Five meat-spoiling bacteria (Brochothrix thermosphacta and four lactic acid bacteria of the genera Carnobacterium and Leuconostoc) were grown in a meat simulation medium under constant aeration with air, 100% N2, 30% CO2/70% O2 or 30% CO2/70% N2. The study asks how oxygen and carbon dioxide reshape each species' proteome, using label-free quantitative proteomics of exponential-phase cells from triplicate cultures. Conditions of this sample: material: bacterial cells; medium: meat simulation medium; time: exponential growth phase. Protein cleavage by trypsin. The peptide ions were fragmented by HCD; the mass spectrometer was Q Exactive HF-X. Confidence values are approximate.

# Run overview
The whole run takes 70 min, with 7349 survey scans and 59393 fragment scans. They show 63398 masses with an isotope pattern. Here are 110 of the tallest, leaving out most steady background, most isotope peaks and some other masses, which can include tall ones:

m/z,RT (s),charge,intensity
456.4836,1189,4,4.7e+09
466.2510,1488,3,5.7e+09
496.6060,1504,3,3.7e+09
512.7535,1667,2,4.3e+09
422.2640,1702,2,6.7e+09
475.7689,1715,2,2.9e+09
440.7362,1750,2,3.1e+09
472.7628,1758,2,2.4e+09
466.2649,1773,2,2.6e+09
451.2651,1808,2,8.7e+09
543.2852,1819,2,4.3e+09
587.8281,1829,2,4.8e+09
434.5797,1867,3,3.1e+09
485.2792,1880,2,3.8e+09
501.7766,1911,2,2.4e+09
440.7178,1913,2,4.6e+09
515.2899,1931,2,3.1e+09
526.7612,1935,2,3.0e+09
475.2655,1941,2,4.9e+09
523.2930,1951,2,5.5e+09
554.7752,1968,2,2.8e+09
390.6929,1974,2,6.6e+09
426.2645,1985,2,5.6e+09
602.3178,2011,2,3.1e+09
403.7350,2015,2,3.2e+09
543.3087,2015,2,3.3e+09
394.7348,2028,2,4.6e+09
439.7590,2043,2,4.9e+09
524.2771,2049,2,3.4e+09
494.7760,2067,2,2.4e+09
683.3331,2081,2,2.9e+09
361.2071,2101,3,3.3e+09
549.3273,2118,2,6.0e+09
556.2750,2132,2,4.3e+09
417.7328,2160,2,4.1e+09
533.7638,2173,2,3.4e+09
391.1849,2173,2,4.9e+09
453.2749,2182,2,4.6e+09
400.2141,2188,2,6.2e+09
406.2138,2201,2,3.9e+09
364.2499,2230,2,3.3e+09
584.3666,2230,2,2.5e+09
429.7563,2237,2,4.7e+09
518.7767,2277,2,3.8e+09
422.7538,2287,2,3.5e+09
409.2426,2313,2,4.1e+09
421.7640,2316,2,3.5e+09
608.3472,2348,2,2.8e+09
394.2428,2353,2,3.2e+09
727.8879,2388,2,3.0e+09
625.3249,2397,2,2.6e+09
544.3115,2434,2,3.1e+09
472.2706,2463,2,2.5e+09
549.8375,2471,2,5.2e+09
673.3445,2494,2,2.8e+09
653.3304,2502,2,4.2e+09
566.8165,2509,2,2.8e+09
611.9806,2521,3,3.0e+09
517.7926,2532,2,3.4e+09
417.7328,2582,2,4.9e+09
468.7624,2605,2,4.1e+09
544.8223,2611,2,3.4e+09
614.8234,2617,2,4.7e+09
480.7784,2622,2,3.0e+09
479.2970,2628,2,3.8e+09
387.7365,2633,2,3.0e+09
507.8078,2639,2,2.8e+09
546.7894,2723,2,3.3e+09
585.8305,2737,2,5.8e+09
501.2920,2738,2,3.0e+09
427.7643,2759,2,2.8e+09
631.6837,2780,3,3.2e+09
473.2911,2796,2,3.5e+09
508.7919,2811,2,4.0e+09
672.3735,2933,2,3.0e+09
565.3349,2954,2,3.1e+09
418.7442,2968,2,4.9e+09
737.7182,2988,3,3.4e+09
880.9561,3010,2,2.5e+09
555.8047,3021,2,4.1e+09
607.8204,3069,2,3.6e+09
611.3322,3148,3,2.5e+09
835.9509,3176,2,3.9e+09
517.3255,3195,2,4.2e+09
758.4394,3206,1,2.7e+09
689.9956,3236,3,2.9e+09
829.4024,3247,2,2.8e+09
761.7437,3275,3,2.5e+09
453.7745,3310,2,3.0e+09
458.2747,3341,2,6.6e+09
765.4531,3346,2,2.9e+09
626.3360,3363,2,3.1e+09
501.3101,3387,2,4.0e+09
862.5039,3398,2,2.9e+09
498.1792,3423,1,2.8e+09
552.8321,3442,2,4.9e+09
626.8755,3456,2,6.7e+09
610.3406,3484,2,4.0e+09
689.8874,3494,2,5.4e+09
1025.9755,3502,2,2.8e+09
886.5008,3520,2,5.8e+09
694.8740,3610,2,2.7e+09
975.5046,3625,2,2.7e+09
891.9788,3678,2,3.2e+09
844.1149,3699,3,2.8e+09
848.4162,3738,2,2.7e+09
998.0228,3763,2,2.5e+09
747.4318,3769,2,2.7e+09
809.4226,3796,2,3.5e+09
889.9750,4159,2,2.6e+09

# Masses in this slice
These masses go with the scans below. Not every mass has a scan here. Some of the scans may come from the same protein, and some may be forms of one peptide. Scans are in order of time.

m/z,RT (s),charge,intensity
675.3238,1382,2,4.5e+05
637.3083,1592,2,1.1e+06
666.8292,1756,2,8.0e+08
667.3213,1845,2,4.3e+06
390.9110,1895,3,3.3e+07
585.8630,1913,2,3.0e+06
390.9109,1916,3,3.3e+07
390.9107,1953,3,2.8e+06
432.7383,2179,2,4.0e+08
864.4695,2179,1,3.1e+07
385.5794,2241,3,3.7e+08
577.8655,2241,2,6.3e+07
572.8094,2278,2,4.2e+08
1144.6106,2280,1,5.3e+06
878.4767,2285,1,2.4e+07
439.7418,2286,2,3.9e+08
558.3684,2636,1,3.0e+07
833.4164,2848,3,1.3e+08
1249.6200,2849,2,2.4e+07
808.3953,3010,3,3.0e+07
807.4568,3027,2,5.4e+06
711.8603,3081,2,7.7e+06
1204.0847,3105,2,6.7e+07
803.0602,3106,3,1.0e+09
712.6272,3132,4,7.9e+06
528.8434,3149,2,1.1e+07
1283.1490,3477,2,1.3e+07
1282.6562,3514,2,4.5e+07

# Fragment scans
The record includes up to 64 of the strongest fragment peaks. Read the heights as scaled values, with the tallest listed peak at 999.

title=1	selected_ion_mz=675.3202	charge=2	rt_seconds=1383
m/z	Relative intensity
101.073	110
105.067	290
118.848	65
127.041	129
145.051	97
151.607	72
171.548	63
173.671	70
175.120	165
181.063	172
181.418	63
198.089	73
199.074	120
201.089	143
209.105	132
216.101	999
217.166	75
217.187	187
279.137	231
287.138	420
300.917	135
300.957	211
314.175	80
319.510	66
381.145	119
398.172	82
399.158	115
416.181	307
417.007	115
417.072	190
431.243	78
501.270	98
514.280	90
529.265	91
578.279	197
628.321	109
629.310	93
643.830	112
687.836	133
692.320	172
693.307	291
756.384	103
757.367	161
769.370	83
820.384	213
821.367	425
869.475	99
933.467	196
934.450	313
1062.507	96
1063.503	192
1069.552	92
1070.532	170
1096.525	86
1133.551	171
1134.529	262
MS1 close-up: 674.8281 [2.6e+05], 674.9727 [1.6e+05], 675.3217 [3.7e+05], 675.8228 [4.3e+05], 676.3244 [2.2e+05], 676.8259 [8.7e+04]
Ions assigned: 175.12: y1 +R | 431.24: y3 +QQ | 578.28: y4 +M(ox) | 693.31: y5 +N(deam) | 821.37: y6 +Q | 934.45: y7 +I | 1063.50: y8 +E | 1134.53: y9 +A | 216.10: b2 +SQ | 287.14: b3 +A | 416.18: b4 +E | 529.27: b5 +I | 514.28: y4-CH4SO | 629.31: y5-CH4SO | 757.37: y6-CH4SO | 1070.53: y9-CH4SO | 198.09: b2-H2O | 199.07: b2-NH3 | 398.17: b4-H2O | 399.16: b4-NH3 | 501.27: a5 | 201.09: internal-AE | 314.18: internal-AEI | 101.07: immonium Q
Call: SQAEIQN(deam)M(ox)QQR [0.85]; alternatively SQAEIQ(deam)NM(ox)QQR [0.10]
The site of the modification is ambiguous.
From: Protein GrpE (grpE, A0A9Q3XTT4)

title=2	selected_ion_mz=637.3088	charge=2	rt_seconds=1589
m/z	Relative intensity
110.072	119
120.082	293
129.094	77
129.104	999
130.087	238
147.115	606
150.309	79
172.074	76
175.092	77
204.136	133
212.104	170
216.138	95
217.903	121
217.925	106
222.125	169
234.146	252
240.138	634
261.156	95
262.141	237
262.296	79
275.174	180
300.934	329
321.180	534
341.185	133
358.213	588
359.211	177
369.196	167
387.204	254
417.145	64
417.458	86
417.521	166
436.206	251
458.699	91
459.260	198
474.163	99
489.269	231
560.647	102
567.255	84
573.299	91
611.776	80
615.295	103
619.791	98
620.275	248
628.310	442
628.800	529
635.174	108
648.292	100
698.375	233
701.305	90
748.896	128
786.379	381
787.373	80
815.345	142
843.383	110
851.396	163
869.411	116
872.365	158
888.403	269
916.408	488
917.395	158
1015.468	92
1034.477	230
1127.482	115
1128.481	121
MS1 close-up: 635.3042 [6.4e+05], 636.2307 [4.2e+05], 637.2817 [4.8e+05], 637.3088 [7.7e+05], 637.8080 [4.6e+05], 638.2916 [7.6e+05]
Ions assigned: 147.12: y1 +K | 261.16: y2 +N | 358.21: y3 +P | 459.26: y4 +T | 573.30: y5 +N | 701.31: b5 | 815.35: b6 +N | 916.41: b7 +T | 458.70: b7++ | 1127.48: b9 +PN | 129.10: y1-H2O | 130.09: y1-NH3 | 341.19: y3-NH3 | 436.21: y7-NH3++ | 888.40: a7 | 1128.48: b9 13C
Call: NRDEWNTPNK [0.99]
From: D-alanyl carrier protein (dltC, A0A9Q3XU11)

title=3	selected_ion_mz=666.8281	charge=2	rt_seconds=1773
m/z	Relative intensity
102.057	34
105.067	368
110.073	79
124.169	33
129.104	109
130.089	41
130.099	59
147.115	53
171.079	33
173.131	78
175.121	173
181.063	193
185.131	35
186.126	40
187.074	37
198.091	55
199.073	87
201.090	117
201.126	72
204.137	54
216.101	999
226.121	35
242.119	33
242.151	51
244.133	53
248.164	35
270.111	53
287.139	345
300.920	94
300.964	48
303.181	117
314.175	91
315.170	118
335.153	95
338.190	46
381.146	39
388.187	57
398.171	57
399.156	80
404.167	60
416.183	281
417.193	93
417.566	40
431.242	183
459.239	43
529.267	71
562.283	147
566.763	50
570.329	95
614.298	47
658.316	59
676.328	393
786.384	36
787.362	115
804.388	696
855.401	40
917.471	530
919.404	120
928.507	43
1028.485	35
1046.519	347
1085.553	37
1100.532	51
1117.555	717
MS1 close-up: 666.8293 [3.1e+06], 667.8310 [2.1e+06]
Relative to scan 1, the neutral mass is about 16.98 Da lighter. Recurring here: that scan's b2, b3, b4, b5, y1 and y3. Shifted by that mass: that scan's y5 to 676.33, y6 to 804.39, y7 to 917.47, y8 to 1046.52, y9 to 1117.56.
Ions assigned: 175.12: y1 +R | 303.18: y2 +Q | 431.24: y3 +Q | 562.28: y4 +M | 676.33: y5 +N | 804.39: y6 +Q | 917.47: y7 +I | 459.24: y7++ | 1046.52: y8 +E | 1117.56: y9 +A | 216.10: b2 +SQ | 287.14: b3 +A | 416.18: b4 +E | 529.27: b5 +I | 787.36: y6-NH3 | 1100.53: y9-NH3 | 198.09: b2-H2O | 199.07: b2-NH3 | 270.11: b3-NH3 | 398.17: b4-H2O | 399.16: b4-NH3 | 388.19: a4 | 658.32: precursor-NH3++ | 201.09: internal-AE | 242.15: internal-IQ | 314.18: internal-AEI | 102.06: immonium E
Call: SQAEIQNMQQR [0.99]
From: Protein GrpE (grpE, A0A9Q3XTT4)

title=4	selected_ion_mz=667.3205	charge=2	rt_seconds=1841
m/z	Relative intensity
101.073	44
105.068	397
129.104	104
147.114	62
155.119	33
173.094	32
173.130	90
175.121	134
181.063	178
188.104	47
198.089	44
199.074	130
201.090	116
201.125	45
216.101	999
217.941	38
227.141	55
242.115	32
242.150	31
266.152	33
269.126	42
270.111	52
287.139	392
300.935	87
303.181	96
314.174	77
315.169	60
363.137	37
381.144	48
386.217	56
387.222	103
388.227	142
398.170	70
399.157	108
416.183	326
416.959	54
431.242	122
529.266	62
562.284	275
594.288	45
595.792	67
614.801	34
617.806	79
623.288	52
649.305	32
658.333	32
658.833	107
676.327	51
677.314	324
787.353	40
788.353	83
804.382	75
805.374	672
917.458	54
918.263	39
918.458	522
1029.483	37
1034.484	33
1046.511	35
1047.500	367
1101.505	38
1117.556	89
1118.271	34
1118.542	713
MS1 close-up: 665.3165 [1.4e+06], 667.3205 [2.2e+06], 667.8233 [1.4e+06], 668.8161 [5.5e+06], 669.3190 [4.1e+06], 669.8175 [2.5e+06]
Relative to scan 3, this peptide measures about 0.98 Da heavier. Recurring here: that scan's b2, b3, b4, b5, y1, y2, y3 and y4. Moved by the same mass: scan 3's y5 to 677.31, y6 to 805.37, y7 to 918.46, y8 to 1047.50, y9 to 1118.54.
Ions assigned: 175.12: y1 +R | 303.18: y2 +Q | 431.24: y3 +Q | 562.28: y4 +M | 677.31: y5 +N(deam) | 805.37: y6 +Q | 918.46: y7 +I | 1047.50: y8 +E | 1118.54: y9 +A | 216.10: b2 +SQ | 287.14: b3 +A | 416.18: b4 +E | 529.27: b5 +I | 788.35: y6-NH3 | 1029.48: y8-H2O | 1101.51: y9-NH3 | 614.80: y10-H2O++ | 198.09: b2-H2O | 199.07: b2-NH3 | 269.13: b3-H2O | 270.11: b3-NH3 | 398.17: b4-H2O | 399.16: b4-NH3 | 188.10: a2 | 173.09: internal-AE-CO | 201.09: internal-AE | 314.17: internal-AEI | 101.07: immonium Q
Call: SQAEIQN(deam)MQQR [0.95]
From: Protein GrpE (grpE, A0A9Q3XTT4)

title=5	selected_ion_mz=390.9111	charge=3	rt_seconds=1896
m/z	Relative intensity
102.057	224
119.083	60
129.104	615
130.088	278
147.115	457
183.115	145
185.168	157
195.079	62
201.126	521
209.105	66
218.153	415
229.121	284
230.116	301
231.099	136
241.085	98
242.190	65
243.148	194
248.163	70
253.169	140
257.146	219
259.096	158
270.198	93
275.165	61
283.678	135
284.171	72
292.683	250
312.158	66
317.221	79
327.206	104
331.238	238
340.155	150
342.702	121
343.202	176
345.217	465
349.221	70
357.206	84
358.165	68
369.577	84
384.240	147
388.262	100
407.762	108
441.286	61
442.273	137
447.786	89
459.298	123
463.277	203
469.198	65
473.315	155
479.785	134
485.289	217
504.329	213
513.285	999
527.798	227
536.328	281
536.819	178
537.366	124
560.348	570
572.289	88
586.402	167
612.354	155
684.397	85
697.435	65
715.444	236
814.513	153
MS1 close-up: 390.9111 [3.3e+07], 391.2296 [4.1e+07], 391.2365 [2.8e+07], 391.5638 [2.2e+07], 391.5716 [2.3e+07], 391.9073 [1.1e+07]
Ions assigned: 147.12: y1 +K | 218.15: y2 +A | 317.22: y3 +V | 388.26: y4 +A | 479.79: y9++ | 536.33: y10++ +L | 684.40: b6 | 342.70: b6++ | 129.10: y1-H2O | 130.09: y1-NH3 | 201.13: y2-NH3 | 447.79: y9-CH4SO++ | 504.33: y10-CH4SO++ | 185.17: a2 | 369.58: precursor-CH4SO+++
Call: VLRPAM(ox)VAVAK [0.99]
From: Protein GrpE (grpE, A0A9Q3XTT4)
Probable second peptide in the scan: VEEVELKPTK (3+), giving 229.12: b2 | 248.16: y2 | 345.22: y3 | 358.17: b3 | 473.32: y4 | 586.40: y5 | 715.44: y6 | 814.51: y7

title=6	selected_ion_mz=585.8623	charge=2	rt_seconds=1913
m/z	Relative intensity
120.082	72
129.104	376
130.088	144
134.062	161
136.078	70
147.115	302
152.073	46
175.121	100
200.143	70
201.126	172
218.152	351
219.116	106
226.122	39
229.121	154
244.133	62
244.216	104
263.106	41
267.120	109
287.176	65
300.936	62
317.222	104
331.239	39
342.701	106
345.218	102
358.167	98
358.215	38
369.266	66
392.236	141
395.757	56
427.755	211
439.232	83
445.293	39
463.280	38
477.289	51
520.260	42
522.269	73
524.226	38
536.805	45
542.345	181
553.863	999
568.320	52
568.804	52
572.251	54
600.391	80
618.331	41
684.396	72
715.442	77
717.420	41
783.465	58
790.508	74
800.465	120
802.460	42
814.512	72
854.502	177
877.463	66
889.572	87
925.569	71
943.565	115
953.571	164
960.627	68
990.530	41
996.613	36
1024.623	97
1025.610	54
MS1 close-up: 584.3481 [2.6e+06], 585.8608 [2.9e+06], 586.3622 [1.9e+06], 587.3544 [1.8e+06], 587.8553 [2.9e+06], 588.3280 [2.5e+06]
Same neutral mass as scan 5, in a different charge state and at about the same time. The peaks in common include that scan's b6, b6++, y1, y2 and y3.
Ions assigned: 147.12: y1 +K | 218.15: y2 +A | 317.22: y3 +V | 802.46: y8 | 369.27: b3 +VLR | 684.40: b6 +PAM(ox) | 342.70: b6++ | 783.47: b7 +V | 392.24: b7++ | 854.50: b8 +A | 427.76: b8++ | 953.57: b9 +V | 477.29: b9++ | 129.10: y1-H2O | 130.09: y1-NH3 | 200.14: y2-H2O | 201.13: y2-NH3 | 790.51: b8-CH4SO | 889.57: b9-CH4SO | 553.86: precursor-CH4SO++
Call: VLRPAM(ox)VAVAK [0.99]
From: Protein GrpE (grpE, A0A9Q3XTT4)
Probable second peptide in the scan: VEEVELKPTK (2+), giving 229.12: b2 | 345.22: y3 | 358.17: b3 | 715.44: y6 | 814.51: y7 | 943.57: y8

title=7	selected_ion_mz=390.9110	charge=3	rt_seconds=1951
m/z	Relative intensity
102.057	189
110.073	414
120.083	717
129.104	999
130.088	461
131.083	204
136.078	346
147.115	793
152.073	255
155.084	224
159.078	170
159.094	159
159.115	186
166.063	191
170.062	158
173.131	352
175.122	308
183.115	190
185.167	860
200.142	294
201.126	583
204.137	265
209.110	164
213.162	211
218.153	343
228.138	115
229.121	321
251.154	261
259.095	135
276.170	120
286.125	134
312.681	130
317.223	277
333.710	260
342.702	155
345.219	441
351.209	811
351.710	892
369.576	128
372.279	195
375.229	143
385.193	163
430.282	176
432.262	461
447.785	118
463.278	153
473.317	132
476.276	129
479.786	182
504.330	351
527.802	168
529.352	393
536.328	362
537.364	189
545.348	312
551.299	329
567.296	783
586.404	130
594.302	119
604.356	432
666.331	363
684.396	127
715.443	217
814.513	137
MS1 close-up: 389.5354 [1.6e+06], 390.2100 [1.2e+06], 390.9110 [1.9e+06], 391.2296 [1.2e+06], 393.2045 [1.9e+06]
Same precursor as scan 5. Recurring here: scan 5's b6, b6++, y1, y2, y3, y9++ and y10++.
Ions assigned: 147.12: y1 +K | 218.15: y2 +A | 317.22: y3 +V | 159.12: y3++ | 479.79: y9++ | 536.33: y10++ +L | 213.16: b2 +VL | 537.36: b5 +RPA | 684.40: b6 +M(ox) | 342.70: b6++ | 129.10: y1-H2O | 130.09: y1-NH3 | 200.14: y2-H2O | 201.13: y2-NH3 | 447.79: y9-CH4SO++ | 504.33: y10-CH4SO++ | 185.17: a2 | 369.58: precursor-CH4SO+++
Call: VLRPAM(ox)VAVAK [0.99]
From: Protein GrpE (grpE, A0A9Q3XTT4)

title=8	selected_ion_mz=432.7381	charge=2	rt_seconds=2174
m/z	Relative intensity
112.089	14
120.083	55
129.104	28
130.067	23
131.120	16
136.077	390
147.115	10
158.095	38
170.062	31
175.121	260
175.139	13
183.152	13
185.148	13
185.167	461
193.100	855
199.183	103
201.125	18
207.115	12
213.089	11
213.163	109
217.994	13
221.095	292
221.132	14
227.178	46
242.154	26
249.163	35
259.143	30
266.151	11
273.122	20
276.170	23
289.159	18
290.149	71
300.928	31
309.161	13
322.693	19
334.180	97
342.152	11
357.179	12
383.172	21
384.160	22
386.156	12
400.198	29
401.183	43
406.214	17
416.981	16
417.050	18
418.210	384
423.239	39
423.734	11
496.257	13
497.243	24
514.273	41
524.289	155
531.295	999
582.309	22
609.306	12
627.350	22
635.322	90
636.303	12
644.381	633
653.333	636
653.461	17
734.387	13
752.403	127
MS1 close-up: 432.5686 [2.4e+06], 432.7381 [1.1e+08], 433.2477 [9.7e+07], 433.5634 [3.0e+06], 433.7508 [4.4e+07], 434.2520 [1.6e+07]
Ions assigned: 175.12: y1 +R | 290.15: y2 +D | 418.21: y3 +Q | 531.30: y4 +L | 266.15: y4++ | 644.38: y5 +I | 322.69: y5++ | 221.10: b2 +GY | 334.18: b3 +I | 158.10: y1-NH3 | 273.12: y2-NH3 | 400.20: y3-H2O | 401.18: y3-NH3 | 514.27: y4-NH3 | 627.35: y5-NH3 | 193.10: a2 | 423.73: precursor-H2O++ | 199.18: internal-IL-CO | 227.18: internal-IL | 242.15: internal-LQ | 357.18: internal-LQD | 112.09: immonium R-NH3 | 136.08: immonium Y
Call: GYILQDR [0.99]
From: Protein GrpE (grpE, A0A9Q3XTT4)

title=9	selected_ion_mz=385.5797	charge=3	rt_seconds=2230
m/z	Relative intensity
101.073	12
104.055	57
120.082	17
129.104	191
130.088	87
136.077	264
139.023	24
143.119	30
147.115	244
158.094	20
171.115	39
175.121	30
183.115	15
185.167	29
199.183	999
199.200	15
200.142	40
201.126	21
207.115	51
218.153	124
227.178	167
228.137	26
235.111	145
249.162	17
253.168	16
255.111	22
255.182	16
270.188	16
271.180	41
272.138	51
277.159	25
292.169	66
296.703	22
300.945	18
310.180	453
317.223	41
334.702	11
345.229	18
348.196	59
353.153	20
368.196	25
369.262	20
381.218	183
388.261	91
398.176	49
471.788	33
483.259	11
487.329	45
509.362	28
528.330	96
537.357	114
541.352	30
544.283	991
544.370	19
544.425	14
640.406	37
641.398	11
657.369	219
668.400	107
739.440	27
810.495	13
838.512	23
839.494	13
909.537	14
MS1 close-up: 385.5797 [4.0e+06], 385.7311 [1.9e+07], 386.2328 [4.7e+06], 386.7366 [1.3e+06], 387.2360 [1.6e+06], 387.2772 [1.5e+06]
Relative to scan 6, the neutral mass is about 15.99 Da lighter. The peaks in common include that scan's b3, y1, y2 and y3. Shifted by that mass, divided by the ion's charge: scan 6's b6 to 668.40, b6++ to 334.70, b8 to 838.51.
Ions assigned: 147.12: y1 +K | 218.15: y2 +A | 317.22: y3 +V | 388.26: y4 +A | 487.33: y5 +V | 471.79: y9++ | 528.33: y10++ +L | 369.26: b3 +VLR | 537.36: b5 +PA | 668.40: b6 +M | 334.70: b6++ | 838.51: b8 +VA | 129.10: y1-H2O | 130.09: y1-NH3 | 200.14: y2-H2O | 201.13: y2-NH3 | 185.17: a2 | 509.36: a5 | 640.41: a6 | 104.06: immonium M
Call: VLRPAMVAVAK [0.99]
From: Protein GrpE (grpE, A0A9Q3XTT4)

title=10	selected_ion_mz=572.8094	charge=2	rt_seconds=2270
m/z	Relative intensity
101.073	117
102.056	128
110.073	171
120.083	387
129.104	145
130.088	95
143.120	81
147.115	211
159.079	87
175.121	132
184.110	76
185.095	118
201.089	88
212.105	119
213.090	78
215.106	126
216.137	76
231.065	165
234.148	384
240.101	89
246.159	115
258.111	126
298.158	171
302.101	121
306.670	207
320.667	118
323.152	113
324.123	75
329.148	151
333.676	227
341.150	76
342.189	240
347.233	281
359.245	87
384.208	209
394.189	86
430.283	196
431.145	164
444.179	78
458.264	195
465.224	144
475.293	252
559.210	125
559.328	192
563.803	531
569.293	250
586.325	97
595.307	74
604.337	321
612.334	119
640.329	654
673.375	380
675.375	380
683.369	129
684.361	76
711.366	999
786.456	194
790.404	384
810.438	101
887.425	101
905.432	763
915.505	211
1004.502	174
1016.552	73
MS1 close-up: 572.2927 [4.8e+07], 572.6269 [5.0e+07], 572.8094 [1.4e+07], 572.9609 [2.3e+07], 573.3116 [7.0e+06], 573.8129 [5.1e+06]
Ions assigned: 175.12: y1 +R | 246.16: y2 +A | 359.25: y3 +L | 430.28: y4 +A | 559.33: y5 +E | 673.38: y6 +N | 786.46: y7 +L | 915.51: y8 +E | 1016.55: y9 +T | 212.11: b2-H2O | 213.09: b2-NH3 | 341.15: b3-H2O | 101.07: a1 | 563.80: precursor-H2O++ | 102.06: immonium E
Call: QTELNEALAR [0.99]
From: Protein GrpE (grpE, A0A9Q3XTT4)
Probable second peptide in the scan: FVHGQAAVDDAEQLSK (3+), giving 147.12: y1 | 234.15: y2 | 347.23: y3 | 384.21: b3 | 475.29: y4 | 569.29: b5 | 604.34: y5 | 640.33: b6 | 675.38: y6 | 711.37: b7 | 790.40: y7 | 810.44: b8 | 905.43: y8 | 1004.50: y9

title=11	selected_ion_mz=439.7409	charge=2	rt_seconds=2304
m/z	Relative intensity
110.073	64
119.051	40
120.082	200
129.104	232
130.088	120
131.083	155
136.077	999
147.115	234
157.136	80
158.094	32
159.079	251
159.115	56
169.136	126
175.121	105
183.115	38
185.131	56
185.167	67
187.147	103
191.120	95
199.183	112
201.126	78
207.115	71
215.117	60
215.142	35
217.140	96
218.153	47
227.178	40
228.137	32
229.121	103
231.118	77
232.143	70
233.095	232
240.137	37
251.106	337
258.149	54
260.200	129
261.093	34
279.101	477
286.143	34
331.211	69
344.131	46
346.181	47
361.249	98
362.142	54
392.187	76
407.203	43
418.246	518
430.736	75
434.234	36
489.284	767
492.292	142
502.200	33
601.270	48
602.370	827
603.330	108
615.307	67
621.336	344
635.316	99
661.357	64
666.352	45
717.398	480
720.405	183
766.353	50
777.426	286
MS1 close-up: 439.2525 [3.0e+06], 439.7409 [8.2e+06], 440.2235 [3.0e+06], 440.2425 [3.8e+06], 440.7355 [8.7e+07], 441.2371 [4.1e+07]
Ions assigned: 147.12: y1 +K | 260.20: y2 +L | 361.25: y3 +T | 492.29: y4 +M | 621.34: y5 +E | 720.41: y6 +V | 777.43: y7 +G | 159.08: b2 +TG | 258.15: b3 +V | 129.10: y1-H2O | 130.09: y1-NH3 | 603.33: y5-H2O | 240.14: b3-H2O | 601.27: b6-H2O | 131.08: a2 | 430.74: precursor-H2O++ | 286.14: internal-GVE | 344.13: internal-EMT-H2O | 362.14: internal-EMT
Call: TGVEMTLK [0.99]
From: Protein GrpE (grpE, A0A9Q3XTT4)

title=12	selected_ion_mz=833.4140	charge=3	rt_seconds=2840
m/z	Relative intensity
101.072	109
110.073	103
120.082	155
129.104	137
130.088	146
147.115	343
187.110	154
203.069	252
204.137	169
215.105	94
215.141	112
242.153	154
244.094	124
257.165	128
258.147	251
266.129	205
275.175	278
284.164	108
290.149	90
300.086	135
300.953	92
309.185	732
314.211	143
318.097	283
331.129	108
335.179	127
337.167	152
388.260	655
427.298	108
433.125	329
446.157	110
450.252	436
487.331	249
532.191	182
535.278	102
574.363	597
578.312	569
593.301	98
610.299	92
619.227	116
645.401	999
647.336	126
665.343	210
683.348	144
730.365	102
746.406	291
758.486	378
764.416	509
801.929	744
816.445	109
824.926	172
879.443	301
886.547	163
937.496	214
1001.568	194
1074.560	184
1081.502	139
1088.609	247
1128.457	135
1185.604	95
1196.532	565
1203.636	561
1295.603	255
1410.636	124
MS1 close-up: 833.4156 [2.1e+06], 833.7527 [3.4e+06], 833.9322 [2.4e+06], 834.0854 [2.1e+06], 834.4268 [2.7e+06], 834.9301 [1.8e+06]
Ions assigned: 147.12: y1 +K | 275.18: y2 +Q | 388.26: y3 +L | 487.33: y4 +V | 574.36: y5 +S | 645.40: y6 +A | 758.49: y7 +I | 886.55: y8 +Q | 1001.57: y9 +D | 1088.61: y10 +S | 1203.64: y11 +D | 266.13: b2 +HQ | 337.17: b3 +A | 450.25: b4 +I | 578.31: b5 +Q | 665.34: b6 +S | 764.42: b7 +V | 879.44: b8 +D | 1081.50: b10 +SD | 1196.53: b11 +D | 1295.60: b12 +V | 1410.64: b13 +D | 129.10: y1-H2O | 130.09: y1-NH3 | 257.17: y2-H2O | 258.15: y2-NH3 | 647.34: b6-H2O | 746.41: b7-H2O | 187.11: internal-SV | 203.07: internal-DS | 215.11: internal-VD | 242.15: internal-IQ | 244.09: internal-DQ | 300.09: internal-DSD-H2O | 318.10: internal-DSD | 331.13: internal-SDQ | 433.13: internal-DSDD | 446.16: internal-DSDQ | 101.07: immonium Q | 110.07: immonium H
Call: HQAIQSVDSDDVDSDQIASVLQK [0.99]
From: Protein GrpE (grpE, A0A9Q3XTT4)
Probable second peptide in the scan: TSLYQHGTLAM(ox)LMGK (2+), giving 204.14: y2 | 335.18: y3 | 593.30: b5 | 730.37: b6 | 937.50: y9 | 1074.56: y10

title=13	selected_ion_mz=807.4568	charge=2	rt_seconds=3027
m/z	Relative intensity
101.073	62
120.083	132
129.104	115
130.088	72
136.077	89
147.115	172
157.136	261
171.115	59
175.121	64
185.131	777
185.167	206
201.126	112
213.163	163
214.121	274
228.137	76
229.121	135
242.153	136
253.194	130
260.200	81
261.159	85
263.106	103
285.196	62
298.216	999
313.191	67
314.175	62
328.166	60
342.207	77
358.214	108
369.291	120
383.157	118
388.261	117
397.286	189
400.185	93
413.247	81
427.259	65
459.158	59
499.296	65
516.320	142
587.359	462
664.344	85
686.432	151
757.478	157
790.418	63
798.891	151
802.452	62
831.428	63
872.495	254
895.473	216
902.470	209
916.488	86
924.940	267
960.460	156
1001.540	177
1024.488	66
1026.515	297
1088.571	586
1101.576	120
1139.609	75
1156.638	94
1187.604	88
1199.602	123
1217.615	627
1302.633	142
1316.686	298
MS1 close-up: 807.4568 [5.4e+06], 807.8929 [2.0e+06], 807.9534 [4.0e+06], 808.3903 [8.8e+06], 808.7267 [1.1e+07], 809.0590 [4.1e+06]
Ions assigned: 147.12: y1 +K | 260.20: y2 +I | 388.26: y3 +Q | 516.32: y4 +Q | 587.36: y5 +A | 686.43: y6 +V | 872.50: y8 +DA | 1001.54: y9 +E | 1088.57: y10 +S | 1217.62: y11 +E | 1316.69: y12 +V | 185.13: b2 +AL | 298.22: b3 +L | 397.29: b4 +V | 129.10: y1-H2O | 130.09: y1-NH3 | 499.30: y4-NH3 | 1199.60: y11-H2O | 157.14: a2 | 369.29: a4 | 171.12: internal-AV | 185.17: internal-LV-CO | 201.13: internal-VE-CO | 213.16: internal-LV | 229.12: internal-VE | 242.15: internal-QI | 328.17: internal-AQQ | 342.21: internal-LVE | 101.07: immonium Q
Call: ALLVESEDAVAQQIK [0.90]
From: Protein GrpE (grpE, A0A9Q3XTT4)

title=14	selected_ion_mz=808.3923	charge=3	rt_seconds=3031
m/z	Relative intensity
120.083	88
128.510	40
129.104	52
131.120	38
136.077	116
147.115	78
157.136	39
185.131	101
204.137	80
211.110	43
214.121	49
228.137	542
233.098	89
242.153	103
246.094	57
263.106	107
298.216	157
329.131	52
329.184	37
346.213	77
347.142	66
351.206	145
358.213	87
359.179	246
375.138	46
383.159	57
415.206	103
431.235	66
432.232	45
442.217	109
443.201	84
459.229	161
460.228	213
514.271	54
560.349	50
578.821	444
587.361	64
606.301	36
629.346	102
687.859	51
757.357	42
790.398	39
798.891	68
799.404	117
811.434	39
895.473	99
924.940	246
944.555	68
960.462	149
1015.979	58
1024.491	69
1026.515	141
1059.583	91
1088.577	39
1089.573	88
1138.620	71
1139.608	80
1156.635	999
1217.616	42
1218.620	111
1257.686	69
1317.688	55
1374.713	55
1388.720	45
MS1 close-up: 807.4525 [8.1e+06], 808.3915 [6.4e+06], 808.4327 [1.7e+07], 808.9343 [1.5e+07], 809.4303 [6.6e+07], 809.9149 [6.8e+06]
Ions assigned: 147.12: y1 +K | 358.21: y3 +PN | 924.94: y15++ | 960.46: y16++ +A | 1024.49: y17++ +Q | 263.11: b2 +FD | 129.10: y1-H2O | 1015.98: y17-NH3++ | 120.08: immonium F
Call: FDIQAPVSEFNRDEW(ox)NTPNK [0.30]
From: D-alanyl carrier protein (dltC, A0A9Q3XU11), if the peptide is right

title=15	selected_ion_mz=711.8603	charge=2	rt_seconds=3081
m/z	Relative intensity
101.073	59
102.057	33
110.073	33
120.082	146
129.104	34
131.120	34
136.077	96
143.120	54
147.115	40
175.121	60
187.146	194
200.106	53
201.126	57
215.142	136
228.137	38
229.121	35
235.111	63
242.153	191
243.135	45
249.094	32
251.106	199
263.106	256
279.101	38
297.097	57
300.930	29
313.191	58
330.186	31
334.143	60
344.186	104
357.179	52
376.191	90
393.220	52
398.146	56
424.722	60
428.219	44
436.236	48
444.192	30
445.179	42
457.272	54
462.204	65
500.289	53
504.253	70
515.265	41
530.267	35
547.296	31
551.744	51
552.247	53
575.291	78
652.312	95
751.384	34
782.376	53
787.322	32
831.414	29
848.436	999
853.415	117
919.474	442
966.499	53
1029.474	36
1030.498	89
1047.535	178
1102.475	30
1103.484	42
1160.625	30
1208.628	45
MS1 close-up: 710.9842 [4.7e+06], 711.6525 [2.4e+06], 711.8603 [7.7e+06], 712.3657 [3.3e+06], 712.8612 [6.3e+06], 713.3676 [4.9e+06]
Ions assigned: 175.12: y1 +R | 436.24: y3 +FN | 652.31: y5 +SE | 751.38: y6 +V | 848.44: y7 +P | 424.72: y7++ | 919.47: y8 +A | 1047.54: y9 +Q | 1160.63: y10 +I | 263.11: b2 +FD | 376.19: b3 +I | 504.25: b4 +Q | 575.29: b5 +A | 831.41: y7-NH3 | 515.27: y9-H2O++ | 235.11: a2 | 547.30: a5 | 200.11: internal-QA | 201.13: internal-DI-CO | 229.12: internal-DI | 242.15: internal-IQ | 313.19: internal-IQA | 357.18: internal-DIQ | 428.22: internal-DIQA | 101.07: immonium Q | 102.06: immonium E | 120.08: immonium F
Call: FDIQAPVSEFNR [0.99]
From: D-alanyl carrier protein (dltC, A0A9Q3XU11)
Probable second peptide in the scan: TIELIASENFASK (2+), giving 147.12: y1 | 215.14: b2 | 344.19: b3 | 457.27: b4 | 782.38: y7 | 853.42: y8 | 966.50: y9 | 1208.63: y11

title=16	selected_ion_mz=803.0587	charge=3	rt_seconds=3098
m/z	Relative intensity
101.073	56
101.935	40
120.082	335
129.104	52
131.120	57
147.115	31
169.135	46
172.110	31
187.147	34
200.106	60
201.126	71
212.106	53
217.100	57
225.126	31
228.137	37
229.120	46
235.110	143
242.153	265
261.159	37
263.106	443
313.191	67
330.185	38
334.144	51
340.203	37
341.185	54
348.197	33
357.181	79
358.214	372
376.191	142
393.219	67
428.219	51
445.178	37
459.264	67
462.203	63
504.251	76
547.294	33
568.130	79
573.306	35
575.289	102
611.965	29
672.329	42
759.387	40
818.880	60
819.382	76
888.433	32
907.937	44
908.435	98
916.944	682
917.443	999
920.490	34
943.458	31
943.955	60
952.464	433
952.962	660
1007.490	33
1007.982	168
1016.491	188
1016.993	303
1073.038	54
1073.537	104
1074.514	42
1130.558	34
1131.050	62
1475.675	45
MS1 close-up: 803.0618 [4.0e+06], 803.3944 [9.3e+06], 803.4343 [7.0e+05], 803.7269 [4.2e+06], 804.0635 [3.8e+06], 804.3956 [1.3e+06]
Against scan 15, this peptide measures about 984.45 Da heavier. Recurring here: that scan's b2, b3, b4 and b5. Moved by the same mass, divided by the ion's charge: that scan's y7++ to 916.94 (y15++ here).
Ions assigned: 147.12: y1 +K | 261.16: y2 +N | 358.21: y3 +P | 459.26: y4 +T | 573.31: y5 +N | 759.39: y6 +W | 888.43: y7 +E | 818.88: y13++ | 916.94: y15++ +PV | 952.46: y16++ +A | 1016.49: y17++ +Q | 1073.04: y18++ +I | 1130.56: y19++ +D | 263.11: b2 +FD | 376.19: b3 +I | 504.25: b4 +Q | 575.29: b5 +A | 129.10: y1-H2O | 340.20: y3-H2O | 341.19: y3-NH3 | 907.94: y15-H2O++ | 908.44: y15-NH3++ | 943.46: y16-H2O++ | 943.96: y16-NH3++ | 1007.49: y17-H2O++ | 1007.98: y17-NH3++ | 235.11: a2 | 348.20: a3 | 547.29: a5 | 172.11: internal-QA-CO | 200.11: internal-QA | 201.13: internal-DI-CO | 212.11: internal-PN | 229.12: internal-DI | 242.15: internal-IQ | 313.19: internal-IQA | 357.18: internal-DIQ | 428.22: internal-DIQA | 101.07: immonium Q | 120.08: immonium F | 819.38: y13++ 13C | 917.44: y15++ 13C | 952.96: y16++ 13C | 1016.99: y17++ 13C | 1073.54: y18++ 13C | 1131.05: y19++ 13C
Call: FDIQAPVSEFNRDEWNTPNK [0.99]
From: D-alanyl carrier protein (dltC, A0A9Q3XU11)

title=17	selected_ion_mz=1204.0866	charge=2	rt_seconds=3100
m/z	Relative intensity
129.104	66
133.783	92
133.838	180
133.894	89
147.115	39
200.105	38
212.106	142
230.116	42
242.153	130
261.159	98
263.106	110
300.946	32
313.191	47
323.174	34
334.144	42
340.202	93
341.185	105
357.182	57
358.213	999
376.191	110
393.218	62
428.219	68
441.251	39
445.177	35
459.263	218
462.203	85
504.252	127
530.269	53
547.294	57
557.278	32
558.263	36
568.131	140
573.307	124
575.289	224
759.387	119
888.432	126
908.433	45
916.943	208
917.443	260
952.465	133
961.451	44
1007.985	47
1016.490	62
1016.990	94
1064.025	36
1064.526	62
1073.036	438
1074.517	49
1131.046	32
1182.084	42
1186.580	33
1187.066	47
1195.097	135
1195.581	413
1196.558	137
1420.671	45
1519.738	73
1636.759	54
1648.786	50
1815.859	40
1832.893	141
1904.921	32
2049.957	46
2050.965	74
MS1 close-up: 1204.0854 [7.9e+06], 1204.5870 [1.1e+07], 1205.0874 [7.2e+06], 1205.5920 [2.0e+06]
The same neutral mass as scan 16, in a different charge state and at about the same time. The peaks in common include scan 16's y4, y5, y6, y7, y15++, y16++, y17++ and y18++.
Ions assigned: 147.12: y1 +K | 261.16: y2 +N | 358.21: y3 +P | 459.26: y4 +T | 573.31: y5 +N | 759.39: y6 +W | 888.43: y7 +E | 1420.67: y11 | 1636.76: y13 +SE | 1832.89: y15 +PV | 916.94: y15++ | 952.47: y16++ +A | 1016.49: y17++ +Q | 1073.04: y18++ +I | 263.11: b2 +FD | 376.19: b3 +I | 504.25: b4 +Q | 575.29: b5 +A | 1519.74: b13 | 1648.79: b14 +E | 2049.96: b17 +WNT | 129.10: y1-H2O | 340.20: y3-H2O | 341.19: y3-NH3 | 441.25: y4-H2O | 1815.86: y15-NH3 | 908.43: y15-NH3++ | 1007.99: y17-NH3++ | 1064.03: y18-H2O++ | 1064.53: y18-NH3++ | 557.28: b5-H2O | 558.26: b5-NH3 | 547.29: a5 | 1195.58: precursor-NH3++ | 200.11: internal-QA | 212.11: internal-PN | 242.15: internal-IQ | 313.19: internal-IQA | 357.18: internal-DIQ | 428.22: internal-DIQA | 917.44: y15++ 13C | 1016.99: y17++ 13C | 2050.97: b17 13C
Call: FDIQAPVSEFNRDEWNTPNK [0.99]
From: D-alanyl carrier protein (dltC, A0A9Q3XU11)

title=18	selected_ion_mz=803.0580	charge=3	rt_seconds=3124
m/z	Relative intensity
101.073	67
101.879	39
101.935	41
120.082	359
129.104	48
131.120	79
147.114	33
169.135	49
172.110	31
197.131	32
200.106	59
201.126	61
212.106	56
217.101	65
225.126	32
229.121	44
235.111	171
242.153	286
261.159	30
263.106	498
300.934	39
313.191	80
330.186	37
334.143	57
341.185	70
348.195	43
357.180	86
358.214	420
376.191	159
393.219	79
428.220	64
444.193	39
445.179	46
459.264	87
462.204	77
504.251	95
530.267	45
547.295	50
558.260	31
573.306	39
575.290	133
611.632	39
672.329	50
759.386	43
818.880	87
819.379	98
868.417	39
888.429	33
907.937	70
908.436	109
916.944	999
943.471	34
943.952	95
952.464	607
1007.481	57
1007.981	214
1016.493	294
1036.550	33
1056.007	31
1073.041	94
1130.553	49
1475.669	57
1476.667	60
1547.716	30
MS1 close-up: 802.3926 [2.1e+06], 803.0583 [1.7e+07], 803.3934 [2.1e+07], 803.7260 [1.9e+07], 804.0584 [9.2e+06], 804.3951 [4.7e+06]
The same precursor as scan 16 and at about the same time. The peaks in common include scan 16's y6, y7, y13++, y15++, y16++, y17++, y18++ and y19++.
Ions assigned: 147.11: y1 +K | 261.16: y2 +N | 358.21: y3 +P | 459.26: y4 +T | 573.31: y5 +N | 759.39: y6 +W | 888.43: y7 +E | 818.88: y13++ | 868.42: y14++ +V | 916.94: y15++ +P | 952.46: y16++ +A | 1016.49: y17++ +Q | 1073.04: y18++ +I | 1130.55: y19++ +D | 263.11: b2 +FD | 376.19: b3 +I | 504.25: b4 +Q | 575.29: b5 +A | 129.10: y1-H2O | 341.19: y3-NH3 | 907.94: y15-H2O++ | 908.44: y15-NH3++ | 943.95: y16-NH3++ | 1007.48: y17-H2O++ | 1007.98: y17-NH3++ | 558.26: b5-NH3 | 235.11: a2 | 348.20: a3 | 547.30: a5 | 169.14: internal-PV-CO | 172.11: internal-QA-CO | 197.13: internal-PV | 200.11: internal-QA | 201.13: internal-DI-CO | 212.11: internal-PN | 229.12: internal-DI | 242.15: internal-IQ | 313.19: internal-IQA | 357.18: internal-DIQ | 428.22: internal-DIQA | 101.07: immonium Q | 120.08: immonium F | 819.38: y13++ 13C
Call: FDIQAPVSEFNRDEWNTPNK [0.99]
From: D-alanyl carrier protein (dltC, A0A9Q3XU11)

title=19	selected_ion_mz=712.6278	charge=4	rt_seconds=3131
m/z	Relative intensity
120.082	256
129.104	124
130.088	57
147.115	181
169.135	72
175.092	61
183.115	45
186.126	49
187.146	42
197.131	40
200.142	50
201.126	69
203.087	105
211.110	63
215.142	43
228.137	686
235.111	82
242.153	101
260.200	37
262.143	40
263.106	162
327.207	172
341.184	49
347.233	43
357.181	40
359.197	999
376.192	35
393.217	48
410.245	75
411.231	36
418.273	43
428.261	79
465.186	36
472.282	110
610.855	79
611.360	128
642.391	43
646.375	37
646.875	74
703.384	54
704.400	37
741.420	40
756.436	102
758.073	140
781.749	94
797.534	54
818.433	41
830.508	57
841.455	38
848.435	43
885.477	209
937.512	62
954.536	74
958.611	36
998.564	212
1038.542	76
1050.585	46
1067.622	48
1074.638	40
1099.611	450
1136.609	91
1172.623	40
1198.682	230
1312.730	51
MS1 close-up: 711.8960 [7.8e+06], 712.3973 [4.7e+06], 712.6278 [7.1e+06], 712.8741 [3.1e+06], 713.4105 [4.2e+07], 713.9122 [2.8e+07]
Ions assigned: 147.12: y1 +K | 797.53: y7 | 1038.54: y17++ | 1136.61: y19++ +PV | 758.07: y19+++ | 781.75: y20+++ +A | 263.11: b2 +FD | 376.19: b3 +I | 129.10: y1-H2O | 130.09: y1-NH3 | 235.11: a2 | 357.18: internal-DIQ | 410.25: internal-IQAP | 120.08: immonium F
Call: FDIQAPVSEFNRDEWNTPNKVIVK with an M+1 precursor [0.90]
From: D-alanyl carrier protein (dltC, A0A9Q3XU11)

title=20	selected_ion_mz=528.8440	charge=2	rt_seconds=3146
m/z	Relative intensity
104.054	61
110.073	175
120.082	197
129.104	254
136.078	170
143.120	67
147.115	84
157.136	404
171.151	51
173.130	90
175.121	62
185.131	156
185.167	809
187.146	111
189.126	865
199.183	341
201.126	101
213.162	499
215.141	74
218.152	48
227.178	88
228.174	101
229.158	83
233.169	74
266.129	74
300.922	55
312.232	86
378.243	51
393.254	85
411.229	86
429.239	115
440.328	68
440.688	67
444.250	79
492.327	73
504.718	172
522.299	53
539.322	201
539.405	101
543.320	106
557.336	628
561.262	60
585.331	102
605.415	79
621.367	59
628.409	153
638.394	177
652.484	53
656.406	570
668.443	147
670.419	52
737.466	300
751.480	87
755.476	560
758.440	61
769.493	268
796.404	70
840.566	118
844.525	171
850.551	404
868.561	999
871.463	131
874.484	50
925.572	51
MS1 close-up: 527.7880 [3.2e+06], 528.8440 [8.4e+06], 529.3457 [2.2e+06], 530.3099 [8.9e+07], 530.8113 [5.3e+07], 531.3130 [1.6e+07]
Ions assigned: 189.13: y2 +IG | 844.53: y8 | 213.16: b2 +VI | 312.23: b3 +V | 440.33: b4 +K | 668.44: b6 +VE | 755.48: b7 +S | 378.24: b7++ | 868.56: b8 +L | 737.47: b7-H2O | 850.55: b8-H2O | 185.17: a2 | 840.57: a8 | 173.13: internal-SL-CO | 199.18: internal-LI-CO | 201.13: internal-SL | 227.18: internal-LI | 228.17: internal-VK | 429.24: internal-VESL | 444.25: internal-KVES
Call: VIVKVESLIG [0.99]
From: D-alanyl carrier protein (dltC, A0A9Q3XU11)

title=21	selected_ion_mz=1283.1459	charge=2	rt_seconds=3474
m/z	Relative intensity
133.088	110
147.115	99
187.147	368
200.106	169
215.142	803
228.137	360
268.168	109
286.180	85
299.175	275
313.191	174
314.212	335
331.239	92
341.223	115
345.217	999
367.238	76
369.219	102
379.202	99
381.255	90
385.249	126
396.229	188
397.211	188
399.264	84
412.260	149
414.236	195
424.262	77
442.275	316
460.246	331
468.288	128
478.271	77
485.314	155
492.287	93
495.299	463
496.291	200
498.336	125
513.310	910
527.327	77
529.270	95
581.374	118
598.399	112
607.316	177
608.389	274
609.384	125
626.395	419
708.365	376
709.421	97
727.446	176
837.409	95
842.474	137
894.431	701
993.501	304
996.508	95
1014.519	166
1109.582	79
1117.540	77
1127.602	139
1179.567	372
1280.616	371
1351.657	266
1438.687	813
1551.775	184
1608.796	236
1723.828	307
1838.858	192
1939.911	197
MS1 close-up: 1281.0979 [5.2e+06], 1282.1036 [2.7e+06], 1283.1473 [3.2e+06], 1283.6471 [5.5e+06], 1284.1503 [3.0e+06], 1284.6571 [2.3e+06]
Ions assigned: 147.12: y1 +K | 345.22: y3 +PT | 460.25: y4 +D | 607.32: y5 +F | 708.37: y6 +T | 837.41: y7 +E | 894.43: y8 +G | 993.50: y9 +V | 1179.57: y11 +GE | 1280.62: y12 +T | 1351.66: y13 +A | 1438.69: y14 +S | 1551.78: y15 +I | 1608.80: y16 +G | 1723.83: y17 +N(deam) | 1838.86: y18 +D | 1939.91: y19 +T | 215.14: b2 +TL | 314.21: b3 +V | 442.28: b4 +Q | 513.31: b5 +A | 626.40: b6 +L | 727.45: b7 +T | 842.47: b8 +D | 1014.52: b10 +N(deam)G | 1127.60: b11 +I | 1117.54: y22-H2O++ | 424.26: b4-H2O | 495.30: b5-H2O | 608.39: b6-H2O | 996.51: b10-H2O | 187.15: a2 | 485.31: a5 | 598.40: a6 | 200.11: internal-QA | 228.14: internal-VQ | 268.17: internal-ALT-H2O | 286.18: internal-ALT | 299.18: internal-VQA | 313.19: internal-QAL | 341.22: internal-LVQ | 412.26: internal-LVQA
Call: TLVQALTDN(deam)GISATGEVGETFDPTK [0.99]
From: Protein GrpE (grpE, A0A9Q3XTT4)

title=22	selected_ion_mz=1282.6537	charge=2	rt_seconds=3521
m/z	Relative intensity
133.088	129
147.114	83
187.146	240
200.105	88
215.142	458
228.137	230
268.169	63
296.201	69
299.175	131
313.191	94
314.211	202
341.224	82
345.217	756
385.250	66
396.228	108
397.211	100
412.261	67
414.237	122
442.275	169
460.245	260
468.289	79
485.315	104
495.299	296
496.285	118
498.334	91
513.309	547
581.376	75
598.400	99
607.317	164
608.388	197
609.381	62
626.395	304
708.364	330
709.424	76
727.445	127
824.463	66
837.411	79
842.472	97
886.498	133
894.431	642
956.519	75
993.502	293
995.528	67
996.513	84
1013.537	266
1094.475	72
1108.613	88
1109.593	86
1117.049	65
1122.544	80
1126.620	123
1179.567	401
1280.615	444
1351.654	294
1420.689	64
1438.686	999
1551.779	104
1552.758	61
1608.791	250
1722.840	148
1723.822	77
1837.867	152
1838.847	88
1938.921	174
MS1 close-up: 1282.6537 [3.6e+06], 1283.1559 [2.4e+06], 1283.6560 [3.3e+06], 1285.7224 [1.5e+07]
Relative to scan 21, the neutral mass is about 0.98 Da lighter. Shared peaks include that scan's y8, y9, y11, y12, y13, y14, y15 and y16. Shifted by that mass: scan 21's b10 to 1013.54, b11 to 1126.62, y17 to 1722.84, y18 to 1837.87, y19 to 1938.92.
Ions assigned: 147.11: y1 +K | 345.22: y3 +PT | 460.25: y4 +D | 607.32: y5 +F | 708.36: y6 +T | 837.41: y7 +E | 894.43: y8 +G | 993.50: y9 +V | 1122.54: y10 +E | 1179.57: y11 +G | 1280.62: y12 +T | 1351.65: y13 +A | 1438.69: y14 +S | 1551.78: y15 +I | 1608.79: y16 +G | 1722.84: y17 +N | 1837.87: y18 +D | 1938.92: y19 +T | 215.14: b2 +TL | 314.21: b3 +V | 442.28: b4 +Q | 513.31: b5 +A | 626.40: b6 +L | 727.45: b7 +T | 842.47: b8 +D | 956.52: b9 +N | 1013.54: b10 +G | 1126.62: b11 +I | 1117.05: y22-H2O++ | 296.20: b3-H2O | 495.30: b5-H2O | 496.29: b5-NH3 | 608.39: b6-H2O | 824.46: b8-H2O | 995.53: b10-H2O | 996.51: b10-NH3 | 1108.61: b11-H2O | 1109.59: b11-NH3 | 187.15: a2 | 485.32: a5 | 598.40: a6 | 200.11: internal-QA | 228.14: internal-VQ | 299.18: internal-VQA | 313.19: internal-QAL | 341.22: internal-LVQ | 412.26: internal-LVQA | 414.24: internal-QALT
Call: TLVQALTDNGISATGEVGETFDPTK [0.99]
From: Protein GrpE (grpE, A0A9Q3XTT4)

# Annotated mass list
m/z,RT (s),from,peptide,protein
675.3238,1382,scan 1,SQAEIQN(deam)M(ox)QQR (site uncertain),grpE
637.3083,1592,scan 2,NRDEWNTPNK,dltC
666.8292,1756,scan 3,SQAEIQNMQQR,grpE
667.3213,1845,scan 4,SQAEIQN(deam)MQQR,grpE
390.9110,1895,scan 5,VLRPAM(ox)VAVAK,grpE
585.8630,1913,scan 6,VLRPAM(ox)VAVAK,grpE
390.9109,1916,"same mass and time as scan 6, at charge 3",VLRPAM(ox)VAVAK,grpE
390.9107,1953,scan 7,VLRPAM(ox)VAVAK,grpE
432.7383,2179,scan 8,GYILQDR,grpE
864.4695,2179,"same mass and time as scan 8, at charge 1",GYILQDR,grpE
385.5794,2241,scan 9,VLRPAMVAVAK,grpE
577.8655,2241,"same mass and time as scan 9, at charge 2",VLRPAMVAVAK,grpE
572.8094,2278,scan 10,QTELNEALAR,grpE
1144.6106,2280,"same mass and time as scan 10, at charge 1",QTELNEALAR,grpE
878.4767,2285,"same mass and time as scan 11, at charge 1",TGVEMTLK,grpE
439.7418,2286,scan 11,TGVEMTLK,grpE
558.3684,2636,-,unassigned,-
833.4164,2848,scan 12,HQAIQSVDSDDVDSDQIASVLQK,grpE
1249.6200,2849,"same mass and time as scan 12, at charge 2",HQAIQSVDSDDVDSDQIASVLQK,grpE
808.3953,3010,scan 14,FDIQAPVSEFNRDEW(ox)NTPNK (only a guess),"dltC, if the peptide is right"
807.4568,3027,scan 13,ALLVESEDAVAQQIK,grpE
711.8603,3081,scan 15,FDIQAPVSEFNR,dltC
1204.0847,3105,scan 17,FDIQAPVSEFNRDEWNTPNK,dltC
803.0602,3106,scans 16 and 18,FDIQAPVSEFNRDEWNTPNK,dltC
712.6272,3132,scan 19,FDIQAPVSEFNRDEWNTPNKVIVK with an M+1 precursor,dltC
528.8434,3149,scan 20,VIVKVESLIG,dltC
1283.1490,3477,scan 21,TLVQALTDN(deam)GISATGEVGETFDPTK,grpE
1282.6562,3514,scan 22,TLVQALTDNGISATGEVGETFDPTK,grpE

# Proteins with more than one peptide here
- Scans 1, 3, 4, 5, 6, 7, 8, 9, 10, 11, 12, 13, 21 and 22: 8 peptides of Protein GrpE (grpE, A0A9Q3XTT4). These scans cover residues 46-55, 66-76 and 106-194 of its 194 residues.
- Scans 2, 15, 16, 17, 18, 19 and 20: 5 peptides of D-alanyl carrier protein (dltC, A0A9Q3XU11). These scans cover residues 49-78 of its 78 residues. Scan 14 may belong here too.